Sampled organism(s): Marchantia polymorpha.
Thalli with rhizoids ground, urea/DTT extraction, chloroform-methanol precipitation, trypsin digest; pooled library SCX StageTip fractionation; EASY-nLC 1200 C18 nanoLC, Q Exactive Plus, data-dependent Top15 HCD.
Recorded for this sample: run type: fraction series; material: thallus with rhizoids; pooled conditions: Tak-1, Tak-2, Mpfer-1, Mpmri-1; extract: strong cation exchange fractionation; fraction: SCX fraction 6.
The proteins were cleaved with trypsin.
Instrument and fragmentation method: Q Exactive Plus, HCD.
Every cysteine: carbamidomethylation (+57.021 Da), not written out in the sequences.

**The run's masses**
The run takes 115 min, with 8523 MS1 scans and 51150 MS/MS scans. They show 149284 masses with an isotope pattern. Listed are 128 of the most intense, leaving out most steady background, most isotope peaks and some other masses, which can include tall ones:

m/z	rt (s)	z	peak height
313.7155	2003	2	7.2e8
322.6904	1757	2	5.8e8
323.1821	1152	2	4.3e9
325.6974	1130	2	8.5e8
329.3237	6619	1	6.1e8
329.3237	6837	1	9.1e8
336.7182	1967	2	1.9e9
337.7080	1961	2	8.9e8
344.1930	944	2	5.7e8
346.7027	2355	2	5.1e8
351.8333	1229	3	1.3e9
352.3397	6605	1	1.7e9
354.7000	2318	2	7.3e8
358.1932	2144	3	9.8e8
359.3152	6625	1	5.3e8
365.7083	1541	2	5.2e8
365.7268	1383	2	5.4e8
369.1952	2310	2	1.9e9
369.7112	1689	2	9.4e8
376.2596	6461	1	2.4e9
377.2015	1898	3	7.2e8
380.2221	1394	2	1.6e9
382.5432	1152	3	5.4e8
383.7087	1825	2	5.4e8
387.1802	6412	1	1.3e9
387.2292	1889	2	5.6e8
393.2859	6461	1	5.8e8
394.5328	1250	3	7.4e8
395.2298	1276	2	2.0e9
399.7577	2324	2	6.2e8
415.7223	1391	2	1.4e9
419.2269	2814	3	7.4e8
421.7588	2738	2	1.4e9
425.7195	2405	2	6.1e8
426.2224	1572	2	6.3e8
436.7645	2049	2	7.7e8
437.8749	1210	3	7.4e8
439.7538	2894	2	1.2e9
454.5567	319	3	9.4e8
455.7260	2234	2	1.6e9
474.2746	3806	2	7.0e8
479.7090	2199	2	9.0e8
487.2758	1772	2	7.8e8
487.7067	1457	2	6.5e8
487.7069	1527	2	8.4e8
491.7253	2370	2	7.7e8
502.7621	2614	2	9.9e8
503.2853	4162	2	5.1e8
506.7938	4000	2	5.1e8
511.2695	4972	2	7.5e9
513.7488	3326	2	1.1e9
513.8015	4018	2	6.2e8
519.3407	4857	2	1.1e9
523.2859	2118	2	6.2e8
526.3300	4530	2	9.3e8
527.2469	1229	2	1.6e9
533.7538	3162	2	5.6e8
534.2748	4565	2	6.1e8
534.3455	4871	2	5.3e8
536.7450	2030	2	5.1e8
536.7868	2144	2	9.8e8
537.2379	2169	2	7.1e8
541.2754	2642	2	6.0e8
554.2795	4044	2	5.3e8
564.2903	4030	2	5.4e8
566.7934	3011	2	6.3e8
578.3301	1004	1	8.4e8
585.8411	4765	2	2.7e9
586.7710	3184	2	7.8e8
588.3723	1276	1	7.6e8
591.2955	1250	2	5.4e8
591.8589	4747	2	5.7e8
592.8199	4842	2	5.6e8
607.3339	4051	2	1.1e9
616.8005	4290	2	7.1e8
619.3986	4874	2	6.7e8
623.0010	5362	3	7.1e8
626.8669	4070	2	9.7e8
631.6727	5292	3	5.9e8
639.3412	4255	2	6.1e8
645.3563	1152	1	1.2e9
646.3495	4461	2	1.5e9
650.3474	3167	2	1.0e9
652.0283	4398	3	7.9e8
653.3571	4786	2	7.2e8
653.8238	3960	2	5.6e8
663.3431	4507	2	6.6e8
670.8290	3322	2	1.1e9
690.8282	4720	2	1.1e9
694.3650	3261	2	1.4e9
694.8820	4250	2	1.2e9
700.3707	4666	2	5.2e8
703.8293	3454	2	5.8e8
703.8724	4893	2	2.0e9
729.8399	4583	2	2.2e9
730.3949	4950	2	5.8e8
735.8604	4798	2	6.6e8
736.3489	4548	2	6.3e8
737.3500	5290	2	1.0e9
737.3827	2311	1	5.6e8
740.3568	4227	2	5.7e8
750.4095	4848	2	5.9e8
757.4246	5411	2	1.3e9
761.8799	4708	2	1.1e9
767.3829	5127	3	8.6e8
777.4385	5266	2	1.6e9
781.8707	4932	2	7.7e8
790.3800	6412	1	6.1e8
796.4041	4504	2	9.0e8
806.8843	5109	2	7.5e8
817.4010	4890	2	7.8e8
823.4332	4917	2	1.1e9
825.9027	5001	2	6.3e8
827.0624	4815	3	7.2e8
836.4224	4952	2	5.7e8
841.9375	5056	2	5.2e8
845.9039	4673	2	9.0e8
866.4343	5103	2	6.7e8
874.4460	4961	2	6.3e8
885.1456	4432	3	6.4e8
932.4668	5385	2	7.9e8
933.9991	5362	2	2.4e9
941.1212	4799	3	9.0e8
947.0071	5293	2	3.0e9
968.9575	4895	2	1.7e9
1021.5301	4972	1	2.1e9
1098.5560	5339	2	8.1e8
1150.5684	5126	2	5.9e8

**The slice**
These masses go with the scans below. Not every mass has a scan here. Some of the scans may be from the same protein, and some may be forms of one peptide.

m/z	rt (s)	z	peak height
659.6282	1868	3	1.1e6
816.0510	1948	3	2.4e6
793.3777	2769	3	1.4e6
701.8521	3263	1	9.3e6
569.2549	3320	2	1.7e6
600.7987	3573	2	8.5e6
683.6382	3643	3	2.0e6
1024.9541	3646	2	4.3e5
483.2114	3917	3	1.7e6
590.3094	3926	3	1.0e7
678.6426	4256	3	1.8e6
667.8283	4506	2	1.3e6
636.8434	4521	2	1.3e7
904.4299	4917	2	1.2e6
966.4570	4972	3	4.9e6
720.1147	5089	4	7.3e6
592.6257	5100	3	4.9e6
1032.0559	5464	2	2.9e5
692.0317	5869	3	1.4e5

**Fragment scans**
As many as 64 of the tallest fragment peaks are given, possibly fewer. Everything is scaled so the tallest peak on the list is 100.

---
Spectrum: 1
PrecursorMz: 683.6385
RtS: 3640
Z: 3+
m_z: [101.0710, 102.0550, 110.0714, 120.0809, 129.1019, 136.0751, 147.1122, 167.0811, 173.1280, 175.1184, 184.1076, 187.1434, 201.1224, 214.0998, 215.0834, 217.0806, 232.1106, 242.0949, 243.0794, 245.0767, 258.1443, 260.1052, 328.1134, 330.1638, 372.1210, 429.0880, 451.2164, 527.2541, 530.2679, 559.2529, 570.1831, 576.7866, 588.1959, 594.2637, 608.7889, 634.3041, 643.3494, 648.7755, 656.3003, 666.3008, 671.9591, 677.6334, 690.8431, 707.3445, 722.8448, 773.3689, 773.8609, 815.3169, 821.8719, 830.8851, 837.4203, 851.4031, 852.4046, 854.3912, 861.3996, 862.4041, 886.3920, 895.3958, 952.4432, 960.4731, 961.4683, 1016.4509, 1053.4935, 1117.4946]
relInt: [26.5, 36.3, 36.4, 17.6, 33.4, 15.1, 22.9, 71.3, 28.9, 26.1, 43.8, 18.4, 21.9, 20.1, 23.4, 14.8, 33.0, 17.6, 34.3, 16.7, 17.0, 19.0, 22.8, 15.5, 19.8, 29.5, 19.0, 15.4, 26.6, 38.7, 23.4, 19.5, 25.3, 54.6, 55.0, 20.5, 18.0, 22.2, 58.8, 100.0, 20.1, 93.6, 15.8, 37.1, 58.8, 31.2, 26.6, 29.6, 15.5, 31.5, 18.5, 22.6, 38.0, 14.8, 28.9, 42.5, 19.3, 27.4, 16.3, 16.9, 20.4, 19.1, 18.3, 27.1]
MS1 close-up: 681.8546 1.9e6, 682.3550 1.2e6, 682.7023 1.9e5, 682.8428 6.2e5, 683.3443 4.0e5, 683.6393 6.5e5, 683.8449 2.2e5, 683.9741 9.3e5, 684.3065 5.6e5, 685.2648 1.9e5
Putative peptide: QMEDTLDVTDGHITNM[Oxidation]GR
Estimated probability: 0.99
Source protein: F-actin-capping protein subunit beta (AXG93_1356s1260, A0A176WTL7)
Fragment assignments: y12²⁺ at 666.3008, precursor-H2O³⁺ at 677.6334, y13²⁺ at 722.8448, y11²⁺ at 608.7889, y5 at 594.2637, y10²⁺ at 559.2529, y6 at 707.3445, H immonium at 110.0714, E immonium at 102.0550, b2-NH3 at 243.0794, a2 at 232.1106, y15²⁺ at 830.8851, y14²⁺ at 773.3689, b7-H2O at 815.3169, int VT-CO at 173.1280, y16²⁺ at 895.3958, y10 at 1117.4946, y5-CH4SO at 530.2679, a1 at 101.0710, y1 at 175.1184, b5-NH3 at 588.1959, int VT at 201.1224, y12-CH4SO²⁺ at 634.3041, b3-NH3 at 372.1210, y11-CH4SO²⁺ at 576.7866, y16-H2O²⁺ at 886.3920, y9 at 1016.4509, y8²⁺ at 451.2164, b2 at 260.1052, y6-CH4SO at 643.3494, b2-H2O at 242.0949, int ED at 245.0767, y13-CH4SO²⁺ at 690.8431, y15-H2O²⁺ at 821.8719, int DTL at 330.1638, y10-CH4SO²⁺ at 527.2541, int DT at 217.0806

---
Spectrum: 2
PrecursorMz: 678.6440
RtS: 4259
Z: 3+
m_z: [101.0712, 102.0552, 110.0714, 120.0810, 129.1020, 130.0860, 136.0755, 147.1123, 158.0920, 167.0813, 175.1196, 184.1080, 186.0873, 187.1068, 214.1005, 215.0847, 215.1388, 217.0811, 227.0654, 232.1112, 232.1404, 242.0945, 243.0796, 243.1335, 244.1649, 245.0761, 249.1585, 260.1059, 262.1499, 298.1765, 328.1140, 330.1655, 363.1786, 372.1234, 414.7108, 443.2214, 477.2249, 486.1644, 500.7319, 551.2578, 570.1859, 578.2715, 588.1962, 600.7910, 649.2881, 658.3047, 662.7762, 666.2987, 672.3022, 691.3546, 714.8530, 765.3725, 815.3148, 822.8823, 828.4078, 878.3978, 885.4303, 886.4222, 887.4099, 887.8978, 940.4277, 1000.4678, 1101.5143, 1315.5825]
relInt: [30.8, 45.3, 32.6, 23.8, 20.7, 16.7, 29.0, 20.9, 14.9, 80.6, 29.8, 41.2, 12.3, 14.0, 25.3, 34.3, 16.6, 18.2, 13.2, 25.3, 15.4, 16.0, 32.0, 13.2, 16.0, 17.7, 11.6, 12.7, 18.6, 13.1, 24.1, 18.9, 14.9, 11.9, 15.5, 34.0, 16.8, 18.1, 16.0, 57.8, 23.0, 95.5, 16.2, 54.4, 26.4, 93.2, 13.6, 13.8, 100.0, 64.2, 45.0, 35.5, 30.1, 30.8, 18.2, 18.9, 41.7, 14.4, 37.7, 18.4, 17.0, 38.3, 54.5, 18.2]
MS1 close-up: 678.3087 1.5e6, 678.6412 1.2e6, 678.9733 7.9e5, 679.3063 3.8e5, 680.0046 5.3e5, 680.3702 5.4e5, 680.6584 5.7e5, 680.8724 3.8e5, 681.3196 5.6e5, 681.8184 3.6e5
Putative peptide: QMEDTLDVTDGHITNMGR via the M+1 peak
Estimated probability: 0.99
Source protein: F-actin-capping protein subunit beta (AXG93_1356s1260, A0A176WTL7)
Fragment assignments: precursor-H2O³⁺ at 672.3022, y5 at 578.2715, y12²⁺ at 658.3047, y6 at 691.3546, y10²⁺ at 551.2578, y10 at 1101.5143, y11²⁺ at 600.7910, E immonium at 102.0552, y13²⁺ at 714.8530, y8 at 885.4303, y9 at 1000.4678, y16²⁺ at 887.4099, y14²⁺ at 765.3725, y8²⁺ at 443.2214, H immonium at 110.0714, b2-NH3 at 243.0796, y15²⁺ at 822.8823, a1 at 101.0712, b7-H2O at 815.3148, y1 at 175.1196, a2 at 232.1112, int DTL at 330.1655, y16-H2O²⁺ at 878.3978, int DT at 217.0811, y7 at 828.4078, y12 at 1315.5825, b4-H2O at 486.1644, int ED at 245.0761, y4 at 477.2249, int TL at 215.1388, b5-NH3 at 588.1962, b2-H2O at 242.0945, y9²⁺ at 500.7319, y7²⁺ at 414.7108, y2 at 232.1404, y1-NH3 at 158.0920, y3 at 363.1786, b12-H2O²⁺ at 662.7762, int ED-H2O at 227.0654, b2 at 260.1059, b3-NH3 at 372.1234

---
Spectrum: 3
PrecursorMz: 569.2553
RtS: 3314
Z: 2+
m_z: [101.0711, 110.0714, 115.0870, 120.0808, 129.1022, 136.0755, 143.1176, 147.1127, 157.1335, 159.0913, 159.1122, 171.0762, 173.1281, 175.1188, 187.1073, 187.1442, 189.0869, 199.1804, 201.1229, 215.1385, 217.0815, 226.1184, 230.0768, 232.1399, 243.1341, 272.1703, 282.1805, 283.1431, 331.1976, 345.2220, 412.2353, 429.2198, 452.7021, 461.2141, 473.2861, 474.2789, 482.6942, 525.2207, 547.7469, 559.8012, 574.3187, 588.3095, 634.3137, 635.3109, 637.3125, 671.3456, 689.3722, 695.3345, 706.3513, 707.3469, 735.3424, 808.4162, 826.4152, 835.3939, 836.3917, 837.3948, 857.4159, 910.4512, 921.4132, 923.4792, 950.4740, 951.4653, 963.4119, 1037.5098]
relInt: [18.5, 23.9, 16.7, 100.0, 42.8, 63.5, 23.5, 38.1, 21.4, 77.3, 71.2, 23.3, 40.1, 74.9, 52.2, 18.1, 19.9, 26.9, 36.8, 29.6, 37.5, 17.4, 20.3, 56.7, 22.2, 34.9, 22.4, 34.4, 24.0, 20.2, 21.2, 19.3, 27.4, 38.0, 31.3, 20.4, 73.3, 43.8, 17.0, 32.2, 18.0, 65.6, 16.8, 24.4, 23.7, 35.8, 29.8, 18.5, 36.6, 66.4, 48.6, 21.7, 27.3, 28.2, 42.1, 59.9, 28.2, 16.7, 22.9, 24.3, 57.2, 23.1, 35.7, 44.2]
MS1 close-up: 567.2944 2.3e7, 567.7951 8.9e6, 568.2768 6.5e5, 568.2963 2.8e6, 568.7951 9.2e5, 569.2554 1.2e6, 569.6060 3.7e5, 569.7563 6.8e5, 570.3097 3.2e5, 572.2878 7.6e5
Putative peptide: TDWM[Oxidation]DQLGR
Estimated probability: 0.99
Source protein: Uncharacterized protein (Mp_7g10600, A0AAF6BY54)
Fragment assignments: W immonium at 159.0913, y1 at 175.1188, y5 at 588.3095, y2 at 232.1399, y6 at 735.3424, y7²⁺ at 461.2141, b2 at 217.0815, y6-CH4SO at 671.3456, y4 at 473.2861, y7-NH3²⁺ at 452.7021, y7 at 921.4132, y3 at 345.2220, a2 at 189.0869, Q immonium at 101.0711

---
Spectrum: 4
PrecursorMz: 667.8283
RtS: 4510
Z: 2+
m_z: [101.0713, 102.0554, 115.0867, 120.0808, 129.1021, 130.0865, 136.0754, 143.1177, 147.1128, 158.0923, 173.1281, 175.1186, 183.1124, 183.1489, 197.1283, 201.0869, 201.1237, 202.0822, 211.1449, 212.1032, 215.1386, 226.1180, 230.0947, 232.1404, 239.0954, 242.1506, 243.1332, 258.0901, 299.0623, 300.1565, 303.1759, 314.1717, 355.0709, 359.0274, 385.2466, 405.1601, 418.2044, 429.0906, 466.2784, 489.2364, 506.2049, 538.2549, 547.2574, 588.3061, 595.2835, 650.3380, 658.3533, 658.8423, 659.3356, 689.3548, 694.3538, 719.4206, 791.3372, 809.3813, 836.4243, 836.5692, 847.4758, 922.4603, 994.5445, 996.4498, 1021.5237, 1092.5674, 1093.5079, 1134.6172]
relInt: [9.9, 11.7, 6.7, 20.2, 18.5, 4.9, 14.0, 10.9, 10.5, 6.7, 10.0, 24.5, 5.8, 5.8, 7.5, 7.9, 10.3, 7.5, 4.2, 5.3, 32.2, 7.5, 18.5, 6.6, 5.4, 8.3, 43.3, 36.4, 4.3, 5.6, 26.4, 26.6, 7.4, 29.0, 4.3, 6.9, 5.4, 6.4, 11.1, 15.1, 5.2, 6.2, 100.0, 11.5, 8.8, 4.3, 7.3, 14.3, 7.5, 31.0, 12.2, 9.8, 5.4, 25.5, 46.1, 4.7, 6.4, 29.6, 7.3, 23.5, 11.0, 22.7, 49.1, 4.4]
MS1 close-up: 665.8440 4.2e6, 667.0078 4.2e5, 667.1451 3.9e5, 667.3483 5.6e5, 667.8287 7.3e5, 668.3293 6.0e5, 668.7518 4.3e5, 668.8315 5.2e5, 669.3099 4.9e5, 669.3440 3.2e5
Putative peptide: AGLPCFTVADAGR
Estimated probability: 0.99
Source protein: peptidyl-tRNA hydrolase (AXG93_1478s1010, A0A176VKS0)
Fragment assignments: y10²⁺ at 547.2574, y10 at 1093.5079, y8 at 836.4243, int PC at 258.0901, y7 at 689.3548, y3 at 303.1759, y1 at 175.1186, y9 at 996.4498, F immonium at 120.0808, int PC-CO at 230.0947, y5 at 489.2364, y6 at 588.3061, int TV at 201.1237, int TV-CO at 173.1281, a2 at 101.0713, y11-NH3²⁺ at 595.2835, b3 at 242.1506, int PCF at 405.1601, y1-NH3 at 158.0923, y2 at 232.1404, y10-H2O²⁺ at 538.2549, int TV-H2O at 183.1124, int LP-CO at 183.1489, y4 at 418.2044, int PCFT at 506.2049, int LP at 211.1449

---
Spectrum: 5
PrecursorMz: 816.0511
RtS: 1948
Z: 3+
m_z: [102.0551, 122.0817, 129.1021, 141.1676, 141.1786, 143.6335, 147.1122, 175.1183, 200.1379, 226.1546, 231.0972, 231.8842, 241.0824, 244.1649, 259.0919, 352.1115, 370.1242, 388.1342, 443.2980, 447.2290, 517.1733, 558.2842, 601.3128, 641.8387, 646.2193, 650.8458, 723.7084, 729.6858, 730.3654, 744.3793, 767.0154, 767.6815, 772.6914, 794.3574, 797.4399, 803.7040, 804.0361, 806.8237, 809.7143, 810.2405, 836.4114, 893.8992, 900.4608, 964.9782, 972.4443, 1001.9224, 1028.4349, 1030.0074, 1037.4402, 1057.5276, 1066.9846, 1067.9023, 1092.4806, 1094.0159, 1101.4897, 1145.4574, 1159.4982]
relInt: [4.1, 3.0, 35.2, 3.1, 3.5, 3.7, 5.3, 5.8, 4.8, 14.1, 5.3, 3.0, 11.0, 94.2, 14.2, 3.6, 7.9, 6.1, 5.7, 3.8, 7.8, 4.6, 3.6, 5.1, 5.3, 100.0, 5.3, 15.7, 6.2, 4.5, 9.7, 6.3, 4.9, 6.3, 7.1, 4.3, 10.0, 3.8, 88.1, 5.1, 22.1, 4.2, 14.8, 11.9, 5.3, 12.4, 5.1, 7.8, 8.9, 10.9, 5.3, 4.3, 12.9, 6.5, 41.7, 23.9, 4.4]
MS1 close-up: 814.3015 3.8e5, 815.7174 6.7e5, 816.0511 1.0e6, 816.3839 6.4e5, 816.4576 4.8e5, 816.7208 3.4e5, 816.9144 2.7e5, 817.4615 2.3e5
Putative peptide: unidentified

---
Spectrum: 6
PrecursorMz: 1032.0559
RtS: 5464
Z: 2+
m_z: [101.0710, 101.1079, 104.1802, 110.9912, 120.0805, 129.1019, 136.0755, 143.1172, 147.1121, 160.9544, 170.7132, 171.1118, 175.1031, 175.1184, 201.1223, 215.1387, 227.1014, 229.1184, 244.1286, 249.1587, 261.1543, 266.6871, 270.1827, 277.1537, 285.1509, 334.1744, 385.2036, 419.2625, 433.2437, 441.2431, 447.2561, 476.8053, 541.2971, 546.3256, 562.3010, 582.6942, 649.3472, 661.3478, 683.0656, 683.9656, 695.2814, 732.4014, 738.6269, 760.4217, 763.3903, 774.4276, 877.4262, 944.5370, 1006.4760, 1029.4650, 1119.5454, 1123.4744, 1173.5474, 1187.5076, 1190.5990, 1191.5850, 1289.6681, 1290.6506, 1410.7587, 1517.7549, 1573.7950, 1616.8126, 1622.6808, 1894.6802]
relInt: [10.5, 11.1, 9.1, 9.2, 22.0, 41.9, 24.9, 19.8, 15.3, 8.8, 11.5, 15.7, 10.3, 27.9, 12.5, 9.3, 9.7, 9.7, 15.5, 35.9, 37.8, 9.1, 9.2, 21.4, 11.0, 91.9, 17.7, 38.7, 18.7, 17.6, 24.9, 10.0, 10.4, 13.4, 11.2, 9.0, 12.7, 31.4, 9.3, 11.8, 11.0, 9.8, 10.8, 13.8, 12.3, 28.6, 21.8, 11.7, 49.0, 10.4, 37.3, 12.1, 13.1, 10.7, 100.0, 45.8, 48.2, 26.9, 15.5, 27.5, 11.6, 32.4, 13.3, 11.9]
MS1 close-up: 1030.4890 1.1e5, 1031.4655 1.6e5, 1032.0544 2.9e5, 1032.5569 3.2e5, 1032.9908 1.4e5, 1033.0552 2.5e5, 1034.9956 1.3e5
Putative peptide: LYGIVDLVAIENNSTSIKN
Estimated probability: 0.99
Source protein: ATP-dependent Clp protease proteolytic subunit (clpP, A0A2Z6DT75)
Fragment assignments: y11 at 1190.5990, b3 at 334.1744, y9 at 1006.4760, y12 at 1289.6681, a4 at 419.2625, y2 at 261.1543, y10 at 1119.5454, a2 at 249.1587, y15 at 1616.8126, b6 at 661.3478, b7 at 774.4276, y14 at 1517.7549, b4 at 447.2561, Y immonium at 136.0755, y8 at 877.4262, b2 at 277.1537, int GI-CO at 143.1172, int YGIV at 433.2437, int GIVD at 385.2036, int GI at 171.1118, y2-NH3 at 244.1286, b5 at 546.3256, y11-NH3 at 1173.5474, y6 at 649.3472, int SI at 201.1223, y7 at 763.3903, b9 at 944.5370, K immonium at 101.1079, int DL at 229.1184

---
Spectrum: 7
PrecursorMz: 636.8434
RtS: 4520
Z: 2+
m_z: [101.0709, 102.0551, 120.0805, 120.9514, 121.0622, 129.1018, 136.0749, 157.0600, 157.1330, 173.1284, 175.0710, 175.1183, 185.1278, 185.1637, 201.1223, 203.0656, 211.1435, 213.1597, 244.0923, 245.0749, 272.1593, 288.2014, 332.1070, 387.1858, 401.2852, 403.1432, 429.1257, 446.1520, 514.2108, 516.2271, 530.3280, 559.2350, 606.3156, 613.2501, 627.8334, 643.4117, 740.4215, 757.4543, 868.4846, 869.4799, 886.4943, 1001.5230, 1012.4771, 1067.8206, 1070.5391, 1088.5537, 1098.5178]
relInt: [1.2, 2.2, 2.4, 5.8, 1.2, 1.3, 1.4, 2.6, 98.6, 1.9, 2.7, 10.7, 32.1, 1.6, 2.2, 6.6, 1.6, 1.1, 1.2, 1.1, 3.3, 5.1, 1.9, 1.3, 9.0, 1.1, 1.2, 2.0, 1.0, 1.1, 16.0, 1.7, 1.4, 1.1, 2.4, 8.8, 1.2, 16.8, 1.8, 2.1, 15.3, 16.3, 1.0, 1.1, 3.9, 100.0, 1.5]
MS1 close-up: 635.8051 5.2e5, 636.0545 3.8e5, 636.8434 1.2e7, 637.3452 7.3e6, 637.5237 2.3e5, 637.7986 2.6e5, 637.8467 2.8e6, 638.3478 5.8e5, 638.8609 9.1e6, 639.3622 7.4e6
Putative peptide: AISDENLELLR
Estimated probability: 0.99
Source protein: Chaperonin-like RbcX protein (AXG93_4360s1180, A0A176W1C3)
Fragment assignments: y9 at 1088.5537, a2 at 157.1330, b2 at 185.1278, y6 at 757.4543, y8 at 1001.5230, y4 at 530.3280, y7 at 886.4943, y1 at 175.1183, y3 at 401.2852, y5 at 643.4117, int SD at 203.0656, y2 at 288.2014, y9-H2O at 1070.5391, b3 at 272.1593, int SD-CO at 175.0710, precursor-H2O²⁺ at 627.8334, E immonium at 102.0551, int IS at 201.1223, int SDEN at 446.1520, int SDE at 332.1070, int IS-CO at 173.1284, y7-H2O at 868.4846, b4 at 387.1858, int EN at 244.0923, y6-NH3 at 740.4215, int DE at 245.0749, b5 at 516.2271, b6-NH3 at 613.2501

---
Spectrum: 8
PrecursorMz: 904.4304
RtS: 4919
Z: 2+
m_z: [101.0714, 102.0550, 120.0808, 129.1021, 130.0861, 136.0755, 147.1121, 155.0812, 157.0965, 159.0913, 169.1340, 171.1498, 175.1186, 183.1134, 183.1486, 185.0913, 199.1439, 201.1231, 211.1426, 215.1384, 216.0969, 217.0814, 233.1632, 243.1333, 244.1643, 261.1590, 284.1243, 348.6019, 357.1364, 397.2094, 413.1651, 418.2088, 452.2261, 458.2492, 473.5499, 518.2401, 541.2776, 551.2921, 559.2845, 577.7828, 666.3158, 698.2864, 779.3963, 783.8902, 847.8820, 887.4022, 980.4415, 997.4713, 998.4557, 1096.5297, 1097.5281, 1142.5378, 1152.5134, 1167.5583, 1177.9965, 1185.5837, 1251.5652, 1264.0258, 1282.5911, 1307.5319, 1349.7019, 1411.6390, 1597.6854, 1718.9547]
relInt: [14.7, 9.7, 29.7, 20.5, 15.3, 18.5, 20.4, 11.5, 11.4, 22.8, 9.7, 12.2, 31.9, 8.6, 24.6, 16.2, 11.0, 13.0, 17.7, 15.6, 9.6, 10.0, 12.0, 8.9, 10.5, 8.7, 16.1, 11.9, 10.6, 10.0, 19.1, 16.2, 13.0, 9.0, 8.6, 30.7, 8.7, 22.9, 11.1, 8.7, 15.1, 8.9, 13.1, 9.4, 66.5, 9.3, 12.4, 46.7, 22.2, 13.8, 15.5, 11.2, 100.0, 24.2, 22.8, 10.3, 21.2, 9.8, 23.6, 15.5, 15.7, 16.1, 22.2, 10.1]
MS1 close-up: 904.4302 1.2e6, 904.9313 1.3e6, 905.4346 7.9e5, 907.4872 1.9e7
Putative peptide: LPGEEDAVW[Dioxidation]IDVYNR
Estimated probability: 0.90
Source protein: ATP-dependent Clp protease proteolytic subunit (clpP, A0A2Z6DT75)
Fragment assignments: y14²⁺ at 847.8820, y7 at 997.4713, y1 at 175.1186, a2 at 183.1486, y9 at 1167.5583, y10 at 1282.5911, y4 at 551.2921, W immonium at 159.0913, y13 at 1597.6854, int PGEE at 413.1651, Y immonium at 136.0755, b2 at 211.1426, int PGE at 284.1243, y11 at 1411.6390, y8 M+1 at 1097.5281, y5 at 666.3158, y8 at 1096.5297, y6 at 779.3963, y3 at 452.2261, y7-NH3 at 980.4415, b10 at 1142.5378, b4 at 397.2094, E immonium at 102.0550

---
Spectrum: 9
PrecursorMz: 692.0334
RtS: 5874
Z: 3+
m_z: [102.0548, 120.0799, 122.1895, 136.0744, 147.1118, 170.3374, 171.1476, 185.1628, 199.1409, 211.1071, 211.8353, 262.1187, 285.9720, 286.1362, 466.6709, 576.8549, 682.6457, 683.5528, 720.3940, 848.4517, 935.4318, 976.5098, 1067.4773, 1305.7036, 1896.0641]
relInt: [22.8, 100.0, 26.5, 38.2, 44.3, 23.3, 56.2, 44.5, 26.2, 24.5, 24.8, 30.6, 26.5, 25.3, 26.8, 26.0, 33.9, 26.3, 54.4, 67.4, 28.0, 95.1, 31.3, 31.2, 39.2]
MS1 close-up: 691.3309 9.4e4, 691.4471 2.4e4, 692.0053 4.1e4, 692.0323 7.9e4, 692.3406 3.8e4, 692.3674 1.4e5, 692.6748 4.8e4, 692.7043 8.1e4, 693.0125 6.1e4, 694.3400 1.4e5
Putative peptide: not identified

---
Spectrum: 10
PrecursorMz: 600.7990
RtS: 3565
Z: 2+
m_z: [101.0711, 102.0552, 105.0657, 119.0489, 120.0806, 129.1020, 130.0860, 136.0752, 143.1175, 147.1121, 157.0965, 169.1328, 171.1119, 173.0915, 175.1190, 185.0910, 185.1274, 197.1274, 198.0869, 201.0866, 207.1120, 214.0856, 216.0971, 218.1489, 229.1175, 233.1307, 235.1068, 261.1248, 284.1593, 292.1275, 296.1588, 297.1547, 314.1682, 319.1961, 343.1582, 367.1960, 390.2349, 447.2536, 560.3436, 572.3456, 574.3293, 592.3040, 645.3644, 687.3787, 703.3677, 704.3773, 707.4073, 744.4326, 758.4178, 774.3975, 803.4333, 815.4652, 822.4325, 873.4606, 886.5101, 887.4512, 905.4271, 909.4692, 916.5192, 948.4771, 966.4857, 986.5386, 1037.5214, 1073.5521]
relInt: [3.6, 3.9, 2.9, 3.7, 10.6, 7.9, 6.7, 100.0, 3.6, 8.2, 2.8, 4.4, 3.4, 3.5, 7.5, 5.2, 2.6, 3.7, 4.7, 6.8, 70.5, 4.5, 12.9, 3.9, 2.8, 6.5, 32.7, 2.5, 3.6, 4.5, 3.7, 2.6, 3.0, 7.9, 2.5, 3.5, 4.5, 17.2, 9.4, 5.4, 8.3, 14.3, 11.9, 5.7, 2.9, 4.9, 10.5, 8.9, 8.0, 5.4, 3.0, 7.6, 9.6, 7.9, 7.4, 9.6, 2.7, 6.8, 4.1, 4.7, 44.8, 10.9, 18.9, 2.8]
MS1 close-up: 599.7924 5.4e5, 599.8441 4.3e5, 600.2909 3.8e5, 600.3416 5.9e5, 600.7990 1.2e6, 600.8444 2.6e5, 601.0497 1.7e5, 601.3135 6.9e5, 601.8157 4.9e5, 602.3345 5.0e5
Putative peptide: YAGSDFLGATAK
Estimated probability: 0.99
Source protein: Uncharacterized protein (Mp_7g10600, A0AAF6BY54)
Fragment assignments: Y immonium at 136.0752, a2 at 207.1120, y10 at 966.4857, b2 at 235.1068, y11 at 1037.5214, y5 at 447.2536, int AGS at 216.0971, F immonium at 120.0806, y7 at 707.4073, y8 at 822.4325, y6 at 560.3436, y1 at 147.1121, y3 at 319.1961, y1-H2O at 129.1020, y9 at 909.4692, y1-NH3 at 130.0860, int AGS-H2O at 198.0869, y10-H2O at 948.4771, b3 at 292.1275, y4 at 390.2349, y2 at 218.1489, int LG-CO at 143.1175, int AT at 173.0915, int LG at 171.1119

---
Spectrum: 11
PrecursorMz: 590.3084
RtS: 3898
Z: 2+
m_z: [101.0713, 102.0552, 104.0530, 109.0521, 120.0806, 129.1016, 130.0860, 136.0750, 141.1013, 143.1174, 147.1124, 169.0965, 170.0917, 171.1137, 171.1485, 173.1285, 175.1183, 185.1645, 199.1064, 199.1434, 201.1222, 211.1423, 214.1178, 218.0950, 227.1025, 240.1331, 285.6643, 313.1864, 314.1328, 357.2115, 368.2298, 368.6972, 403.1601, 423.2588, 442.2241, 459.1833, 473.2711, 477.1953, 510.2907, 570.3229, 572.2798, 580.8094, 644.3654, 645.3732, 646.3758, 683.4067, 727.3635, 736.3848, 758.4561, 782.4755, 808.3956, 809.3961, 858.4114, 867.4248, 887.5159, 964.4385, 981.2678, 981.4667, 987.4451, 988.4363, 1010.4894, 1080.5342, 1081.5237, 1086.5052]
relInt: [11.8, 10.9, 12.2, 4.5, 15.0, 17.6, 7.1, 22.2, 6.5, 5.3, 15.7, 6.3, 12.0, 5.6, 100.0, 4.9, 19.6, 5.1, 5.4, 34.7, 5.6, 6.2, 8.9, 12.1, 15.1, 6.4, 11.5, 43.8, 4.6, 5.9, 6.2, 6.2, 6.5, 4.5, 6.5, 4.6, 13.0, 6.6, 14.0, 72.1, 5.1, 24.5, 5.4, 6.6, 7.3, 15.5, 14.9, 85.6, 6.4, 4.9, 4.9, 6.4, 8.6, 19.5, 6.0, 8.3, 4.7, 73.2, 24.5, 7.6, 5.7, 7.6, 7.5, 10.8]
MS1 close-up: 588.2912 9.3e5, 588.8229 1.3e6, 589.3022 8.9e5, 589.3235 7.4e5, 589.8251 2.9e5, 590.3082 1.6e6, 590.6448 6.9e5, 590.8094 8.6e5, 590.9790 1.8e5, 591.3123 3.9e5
Putative peptide: VVNMPESYLK
Estimated probability: 0.99
Source protein: Uncharacterized protein (Mp_7g10600, A0AAF6BY54)
Fragment assignments: a2 at 171.1485, y6 at 736.3848, y8 at 981.4667, b3 at 313.1864, b2 at 199.1434, Y immonium at 136.0750, y7 at 867.4248, y1-H2O at 129.1016, y1 at 147.1124, int PE at 227.1025, y4 at 510.2907, M immonium at 104.0530, E immonium at 102.0552, int VN at 214.1178, y8-NH3 at 964.4385, y9 at 1080.5342, y1-NH3 at 130.0860, int PESY at 477.1953, y6²⁺ at 368.6972, int PE-CO at 199.1064, int PES at 314.1328, y3 at 423.2588
Probable co-eluting peptide: KIDPESGMEVLPPTGAK/3 at m/z 590.31, with b3 at 357.2115, y5 at 473.2711, y6 at 570.3229, y7 at 683.4067, b7 at 727.3635, y8 at 782.4755, b9 at 987.4451, b10 at 1086.5052

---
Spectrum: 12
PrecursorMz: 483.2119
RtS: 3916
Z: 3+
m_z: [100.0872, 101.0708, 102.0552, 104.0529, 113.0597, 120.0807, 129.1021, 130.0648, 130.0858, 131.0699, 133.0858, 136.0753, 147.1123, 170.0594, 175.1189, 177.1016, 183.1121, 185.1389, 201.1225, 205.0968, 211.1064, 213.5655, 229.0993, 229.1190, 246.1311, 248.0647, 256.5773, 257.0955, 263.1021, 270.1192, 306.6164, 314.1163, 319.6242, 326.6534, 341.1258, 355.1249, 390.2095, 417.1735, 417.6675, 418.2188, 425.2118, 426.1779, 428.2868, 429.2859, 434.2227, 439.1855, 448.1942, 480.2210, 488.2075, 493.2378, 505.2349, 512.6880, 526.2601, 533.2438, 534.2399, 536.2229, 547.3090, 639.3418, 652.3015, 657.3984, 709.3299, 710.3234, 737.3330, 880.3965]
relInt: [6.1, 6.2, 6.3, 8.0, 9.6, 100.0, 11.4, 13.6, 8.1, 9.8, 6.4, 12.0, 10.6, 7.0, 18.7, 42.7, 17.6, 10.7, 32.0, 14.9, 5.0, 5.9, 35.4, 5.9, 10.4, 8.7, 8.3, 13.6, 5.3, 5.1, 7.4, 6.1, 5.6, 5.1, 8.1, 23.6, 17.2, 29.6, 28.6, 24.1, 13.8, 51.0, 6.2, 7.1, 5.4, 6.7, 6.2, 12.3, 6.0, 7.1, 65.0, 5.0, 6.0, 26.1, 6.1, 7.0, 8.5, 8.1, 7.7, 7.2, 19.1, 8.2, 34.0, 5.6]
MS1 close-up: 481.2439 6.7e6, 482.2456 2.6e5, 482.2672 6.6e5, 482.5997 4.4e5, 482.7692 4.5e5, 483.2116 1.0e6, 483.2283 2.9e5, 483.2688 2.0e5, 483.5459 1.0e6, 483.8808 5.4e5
Putative peptide: unknown

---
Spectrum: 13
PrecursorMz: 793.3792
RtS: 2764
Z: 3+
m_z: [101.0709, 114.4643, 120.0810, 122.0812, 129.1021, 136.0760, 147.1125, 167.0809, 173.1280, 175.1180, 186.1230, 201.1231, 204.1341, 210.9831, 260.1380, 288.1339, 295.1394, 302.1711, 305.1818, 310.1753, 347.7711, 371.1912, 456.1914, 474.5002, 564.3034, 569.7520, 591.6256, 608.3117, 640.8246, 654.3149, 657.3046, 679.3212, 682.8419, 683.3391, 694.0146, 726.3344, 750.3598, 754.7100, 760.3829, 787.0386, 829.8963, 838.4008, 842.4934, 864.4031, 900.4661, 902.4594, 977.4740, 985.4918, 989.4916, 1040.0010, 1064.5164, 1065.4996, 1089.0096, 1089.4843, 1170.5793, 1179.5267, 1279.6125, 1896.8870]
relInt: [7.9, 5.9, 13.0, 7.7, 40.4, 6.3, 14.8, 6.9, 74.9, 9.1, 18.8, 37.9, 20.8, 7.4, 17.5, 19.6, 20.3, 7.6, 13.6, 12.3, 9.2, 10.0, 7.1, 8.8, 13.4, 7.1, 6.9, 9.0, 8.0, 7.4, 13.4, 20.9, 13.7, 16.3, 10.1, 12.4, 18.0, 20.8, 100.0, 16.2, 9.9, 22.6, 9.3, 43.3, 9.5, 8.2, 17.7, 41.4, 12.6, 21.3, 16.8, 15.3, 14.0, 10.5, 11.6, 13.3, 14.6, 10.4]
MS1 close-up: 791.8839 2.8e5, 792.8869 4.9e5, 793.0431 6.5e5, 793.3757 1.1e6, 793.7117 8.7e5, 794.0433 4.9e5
Putative peptide: none found

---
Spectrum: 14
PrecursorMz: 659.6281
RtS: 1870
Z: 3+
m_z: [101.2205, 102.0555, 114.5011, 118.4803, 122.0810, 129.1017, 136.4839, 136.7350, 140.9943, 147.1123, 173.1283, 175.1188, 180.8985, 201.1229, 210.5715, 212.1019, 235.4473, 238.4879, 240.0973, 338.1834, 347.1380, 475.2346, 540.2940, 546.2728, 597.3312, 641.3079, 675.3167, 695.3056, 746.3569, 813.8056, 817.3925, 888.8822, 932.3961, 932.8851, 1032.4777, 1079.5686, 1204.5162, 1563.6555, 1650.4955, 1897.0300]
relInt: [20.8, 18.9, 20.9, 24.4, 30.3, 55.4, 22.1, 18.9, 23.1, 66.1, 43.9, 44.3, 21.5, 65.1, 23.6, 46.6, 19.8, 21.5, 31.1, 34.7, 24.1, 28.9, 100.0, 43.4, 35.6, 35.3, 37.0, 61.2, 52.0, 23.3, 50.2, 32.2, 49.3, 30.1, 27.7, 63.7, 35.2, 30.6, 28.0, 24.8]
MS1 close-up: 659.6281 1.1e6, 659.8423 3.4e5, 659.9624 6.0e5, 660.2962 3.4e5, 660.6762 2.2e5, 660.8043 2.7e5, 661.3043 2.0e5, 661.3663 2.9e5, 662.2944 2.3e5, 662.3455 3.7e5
Putative peptide: ISGGGSEGGAGDTNAAEAHYR
Estimated probability: 0.99
Source protein: TmcB/TmcC TPR repeats domain-containing protein (AXG93_2035s1770, A0A176VQX5)
Fragment assignments: b2 at 201.1229, y14²⁺ at 695.3056, y6 at 746.3569, y7 at 817.3925, y20²⁺ at 932.3961, y1 at 175.1188, a2 at 173.1283, y4 at 546.2728, y5 at 675.3167, y11 at 1204.5162, y2 at 338.1834, y19²⁺ at 888.8822, y3 at 475.2346, y9 at 1032.4777, E immonium at 102.0555

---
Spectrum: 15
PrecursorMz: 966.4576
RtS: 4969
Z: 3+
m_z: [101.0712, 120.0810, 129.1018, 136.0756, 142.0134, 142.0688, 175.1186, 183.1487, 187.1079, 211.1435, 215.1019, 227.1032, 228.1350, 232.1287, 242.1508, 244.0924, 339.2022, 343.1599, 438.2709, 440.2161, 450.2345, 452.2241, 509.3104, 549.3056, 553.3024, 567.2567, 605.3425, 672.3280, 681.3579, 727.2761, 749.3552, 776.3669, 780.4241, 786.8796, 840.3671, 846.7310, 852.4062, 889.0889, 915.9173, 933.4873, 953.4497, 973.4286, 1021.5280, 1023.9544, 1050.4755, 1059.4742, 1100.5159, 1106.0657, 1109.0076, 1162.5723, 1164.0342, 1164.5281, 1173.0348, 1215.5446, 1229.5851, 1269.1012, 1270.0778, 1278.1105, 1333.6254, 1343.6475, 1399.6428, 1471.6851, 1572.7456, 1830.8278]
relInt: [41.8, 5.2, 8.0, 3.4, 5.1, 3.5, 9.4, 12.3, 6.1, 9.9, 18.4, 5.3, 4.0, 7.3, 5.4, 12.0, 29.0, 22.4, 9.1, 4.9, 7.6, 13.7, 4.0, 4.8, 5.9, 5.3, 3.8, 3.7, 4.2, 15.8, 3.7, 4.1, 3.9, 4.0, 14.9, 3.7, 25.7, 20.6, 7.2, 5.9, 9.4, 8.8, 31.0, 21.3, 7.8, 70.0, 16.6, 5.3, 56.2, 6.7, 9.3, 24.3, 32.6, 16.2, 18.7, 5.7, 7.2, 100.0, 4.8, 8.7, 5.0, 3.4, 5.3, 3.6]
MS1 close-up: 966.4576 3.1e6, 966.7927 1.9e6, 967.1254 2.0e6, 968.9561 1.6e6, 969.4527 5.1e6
Putative peptide: VDQPLQVATDEETQKDFLLCDYNR
Estimated probability: 0.99
Source protein: F-actin-capping protein subunit beta (AXG93_1356s1260, A0A176WTL7)
Fragment assignments: y21²⁺ at 1278.1105, y17²⁺ at 1059.4742, y18²⁺ at 1109.0076, Q immonium at 101.0712, y19²⁺ at 1173.0348, int QPL at 339.2022, y21³⁺ at 852.4062, y19-NH3²⁺ at 1164.5281, b3 at 343.1599, y16²⁺ at 1023.9544, y20²⁺ at 1229.5851, b2 at 215.1019, y8 at 1100.5159, y9 at 1215.5446, y5 at 727.2761, y6 at 840.3671, y3 at 452.2241, int PL-CO at 183.1487, int DQ at 244.0924, int PL at 211.1435, y7 at 953.4497, y1 at 175.1186, y19-H2O²⁺ at 1164.0342, int PLQV at 438.2709, y15²⁺ at 973.4286, y10 at 1343.6475, y17-H2O²⁺ at 1050.4755, y14²⁺ at 915.9173, a2 at 187.1079, b5 at 553.3024, y21-H2O²⁺ at 1269.1012, int LQ at 242.1508, y4 at 567.2567, y12 at 1572.7456, F immonium at 120.0810, y23²⁺ at 1399.6428, b4 at 440.2161, y22-NH3²⁺ at 1333.6254, b6 at 681.3579, y12²⁺ at 786.8796, int PLQVA at 509.3104, int QV at 228.1350, b7 at 780.4241, y10²⁺ at 672.3280, y14 at 1830.8278, Y immonium at 136.0756, y11 at 1471.6851

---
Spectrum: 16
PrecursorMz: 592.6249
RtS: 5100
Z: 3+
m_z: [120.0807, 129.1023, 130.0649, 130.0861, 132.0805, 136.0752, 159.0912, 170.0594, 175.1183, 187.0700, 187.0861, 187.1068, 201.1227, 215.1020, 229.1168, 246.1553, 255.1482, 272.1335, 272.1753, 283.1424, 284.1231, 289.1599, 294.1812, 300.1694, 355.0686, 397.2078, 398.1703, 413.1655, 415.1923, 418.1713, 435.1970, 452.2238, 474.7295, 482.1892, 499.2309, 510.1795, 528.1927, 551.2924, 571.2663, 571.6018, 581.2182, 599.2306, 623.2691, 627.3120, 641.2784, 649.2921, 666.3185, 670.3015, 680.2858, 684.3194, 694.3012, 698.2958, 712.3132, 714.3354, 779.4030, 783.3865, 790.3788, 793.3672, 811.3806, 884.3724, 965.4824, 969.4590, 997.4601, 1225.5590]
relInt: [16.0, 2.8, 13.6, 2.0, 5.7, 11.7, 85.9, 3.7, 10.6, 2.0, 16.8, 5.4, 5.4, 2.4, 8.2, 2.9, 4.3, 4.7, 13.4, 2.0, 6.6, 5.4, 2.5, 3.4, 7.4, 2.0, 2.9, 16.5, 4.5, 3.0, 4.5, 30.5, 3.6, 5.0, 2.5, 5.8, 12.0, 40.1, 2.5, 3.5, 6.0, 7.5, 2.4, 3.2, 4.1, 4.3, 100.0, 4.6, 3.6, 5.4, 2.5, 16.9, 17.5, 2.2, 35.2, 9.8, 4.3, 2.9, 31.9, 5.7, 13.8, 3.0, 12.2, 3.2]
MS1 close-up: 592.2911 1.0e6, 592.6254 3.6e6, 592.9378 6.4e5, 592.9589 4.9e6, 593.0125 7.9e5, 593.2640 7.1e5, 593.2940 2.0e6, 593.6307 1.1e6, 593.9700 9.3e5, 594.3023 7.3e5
Against scan 8, the neutral mass is about 31.99 Da lighter. Shared peaks include that scan's b4, y1, y3, y4, y5 and y6. Moved by the same mass: scan 8's y7 to 965.4824.
Putative peptide: LPGEEDAVWIDVYNR
Estimated probability: 0.99
Source protein: ATP-dependent Clp protease proteolytic subunit (clpP, A0A2Z6DT75)
Fragment assignments: y5 at 666.3185, W immonium at 159.0912, y4 at 551.2924, y6 at 779.4030, b8 at 811.3806, y3 at 452.2238, b7 at 712.3132, int PGEE at 413.1655, y7 at 965.4824, int WI-CO at 272.1753, b9 at 997.4601, int PGEED at 528.1927, Y immonium at 136.0752, y1 at 175.1183, a8 at 783.3865, int ID at 229.1168, int PGEEDA at 599.2306, int PGE at 284.1231, int DV-CO at 187.1068, a7 at 684.3194, y2 at 289.1599, int ID-CO at 201.1227, y2-NH3 at 272.1335, y3-NH3 at 435.1970, y5-NH3 at 649.2921, b6 at 641.2784, y7-NH3²⁺ at 474.7295, int WI at 300.1694, a9 at 969.4590, b8-H2O at 793.3672, b7-H2O at 694.3012, int DV at 215.1020, b6-H2O at 623.2691, int GE at 187.0700, b4 at 397.2078

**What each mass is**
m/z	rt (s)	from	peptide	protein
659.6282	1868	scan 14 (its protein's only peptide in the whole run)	ISGGGSEGGAGDTNAAEAHYR	TmcB/TmcC TPR repeats domain-containing protein (A0A176VQX5) (rests on one peptide)
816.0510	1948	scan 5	unassigned	-
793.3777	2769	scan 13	unassigned	-
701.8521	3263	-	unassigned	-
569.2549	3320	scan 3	TDWM[Oxidation]DQLGR	Uncharacterized protein (A0AAF6BY54)
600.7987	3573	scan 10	YAGSDFLGATAK	Uncharacterized protein (A0AAF6BY54)
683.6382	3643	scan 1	QMEDTLDVTDGHITNM[Oxidation]GR	F-actin-capping protein subunit beta (A0A176WTL7)
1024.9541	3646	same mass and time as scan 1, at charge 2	QMEDTLDVTDGHITNM[Oxidation]GR	F-actin-capping protein subunit beta (A0A176WTL7)
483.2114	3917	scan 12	unassigned	-
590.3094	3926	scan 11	VVNMPESYLK	Uncharacterized protein (A0AAF6BY54)
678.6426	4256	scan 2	QMEDTLDVTDGHITNMGR via the M+1 peak	F-actin-capping protein subunit beta (A0A176WTL7)
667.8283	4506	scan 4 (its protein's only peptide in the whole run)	AGLPCFTVADAGR	peptidyl-tRNA hydrolase (A0A176VKS0) (rests on one peptide)
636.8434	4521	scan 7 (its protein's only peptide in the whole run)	AISDENLELLR	Chaperonin-like RbcX protein (A0A176W1C3) (rests on one peptide)
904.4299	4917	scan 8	LPGEEDAVW[Dioxidation]IDVYNR	clpP
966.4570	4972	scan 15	VDQPLQVATDEETQKDFLLCDYNR	F-actin-capping protein subunit beta (A0A176WTL7)
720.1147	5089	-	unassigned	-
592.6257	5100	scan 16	LPGEEDAVWIDVYNR	clpP
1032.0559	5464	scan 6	LYGIVDLVAIENNSTSIKN	clpP
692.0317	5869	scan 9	unassigned	-

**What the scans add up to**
- Scans 1, 2 and 15: 2 peptides of F-actin-capping protein subunit beta (AXG93_1356s1260, A0A176WTL7). These scans cover residues 38-61 and 199-216 of its 274 residues.
- Scans 3, 10 and 11: 3 peptides of Uncharacterized protein (Mp_7g10600, A0AAF6BY54). These scans cover residues 45-53 and 115-136 of its 220 residues.
- Scans 6, 8 and 16: 2 peptides of ATP-dependent Clp protease proteolytic subunit (clpP, A0A2Z6DT75). These scans cover residues 12-26 and 186-204 of its 204 residues.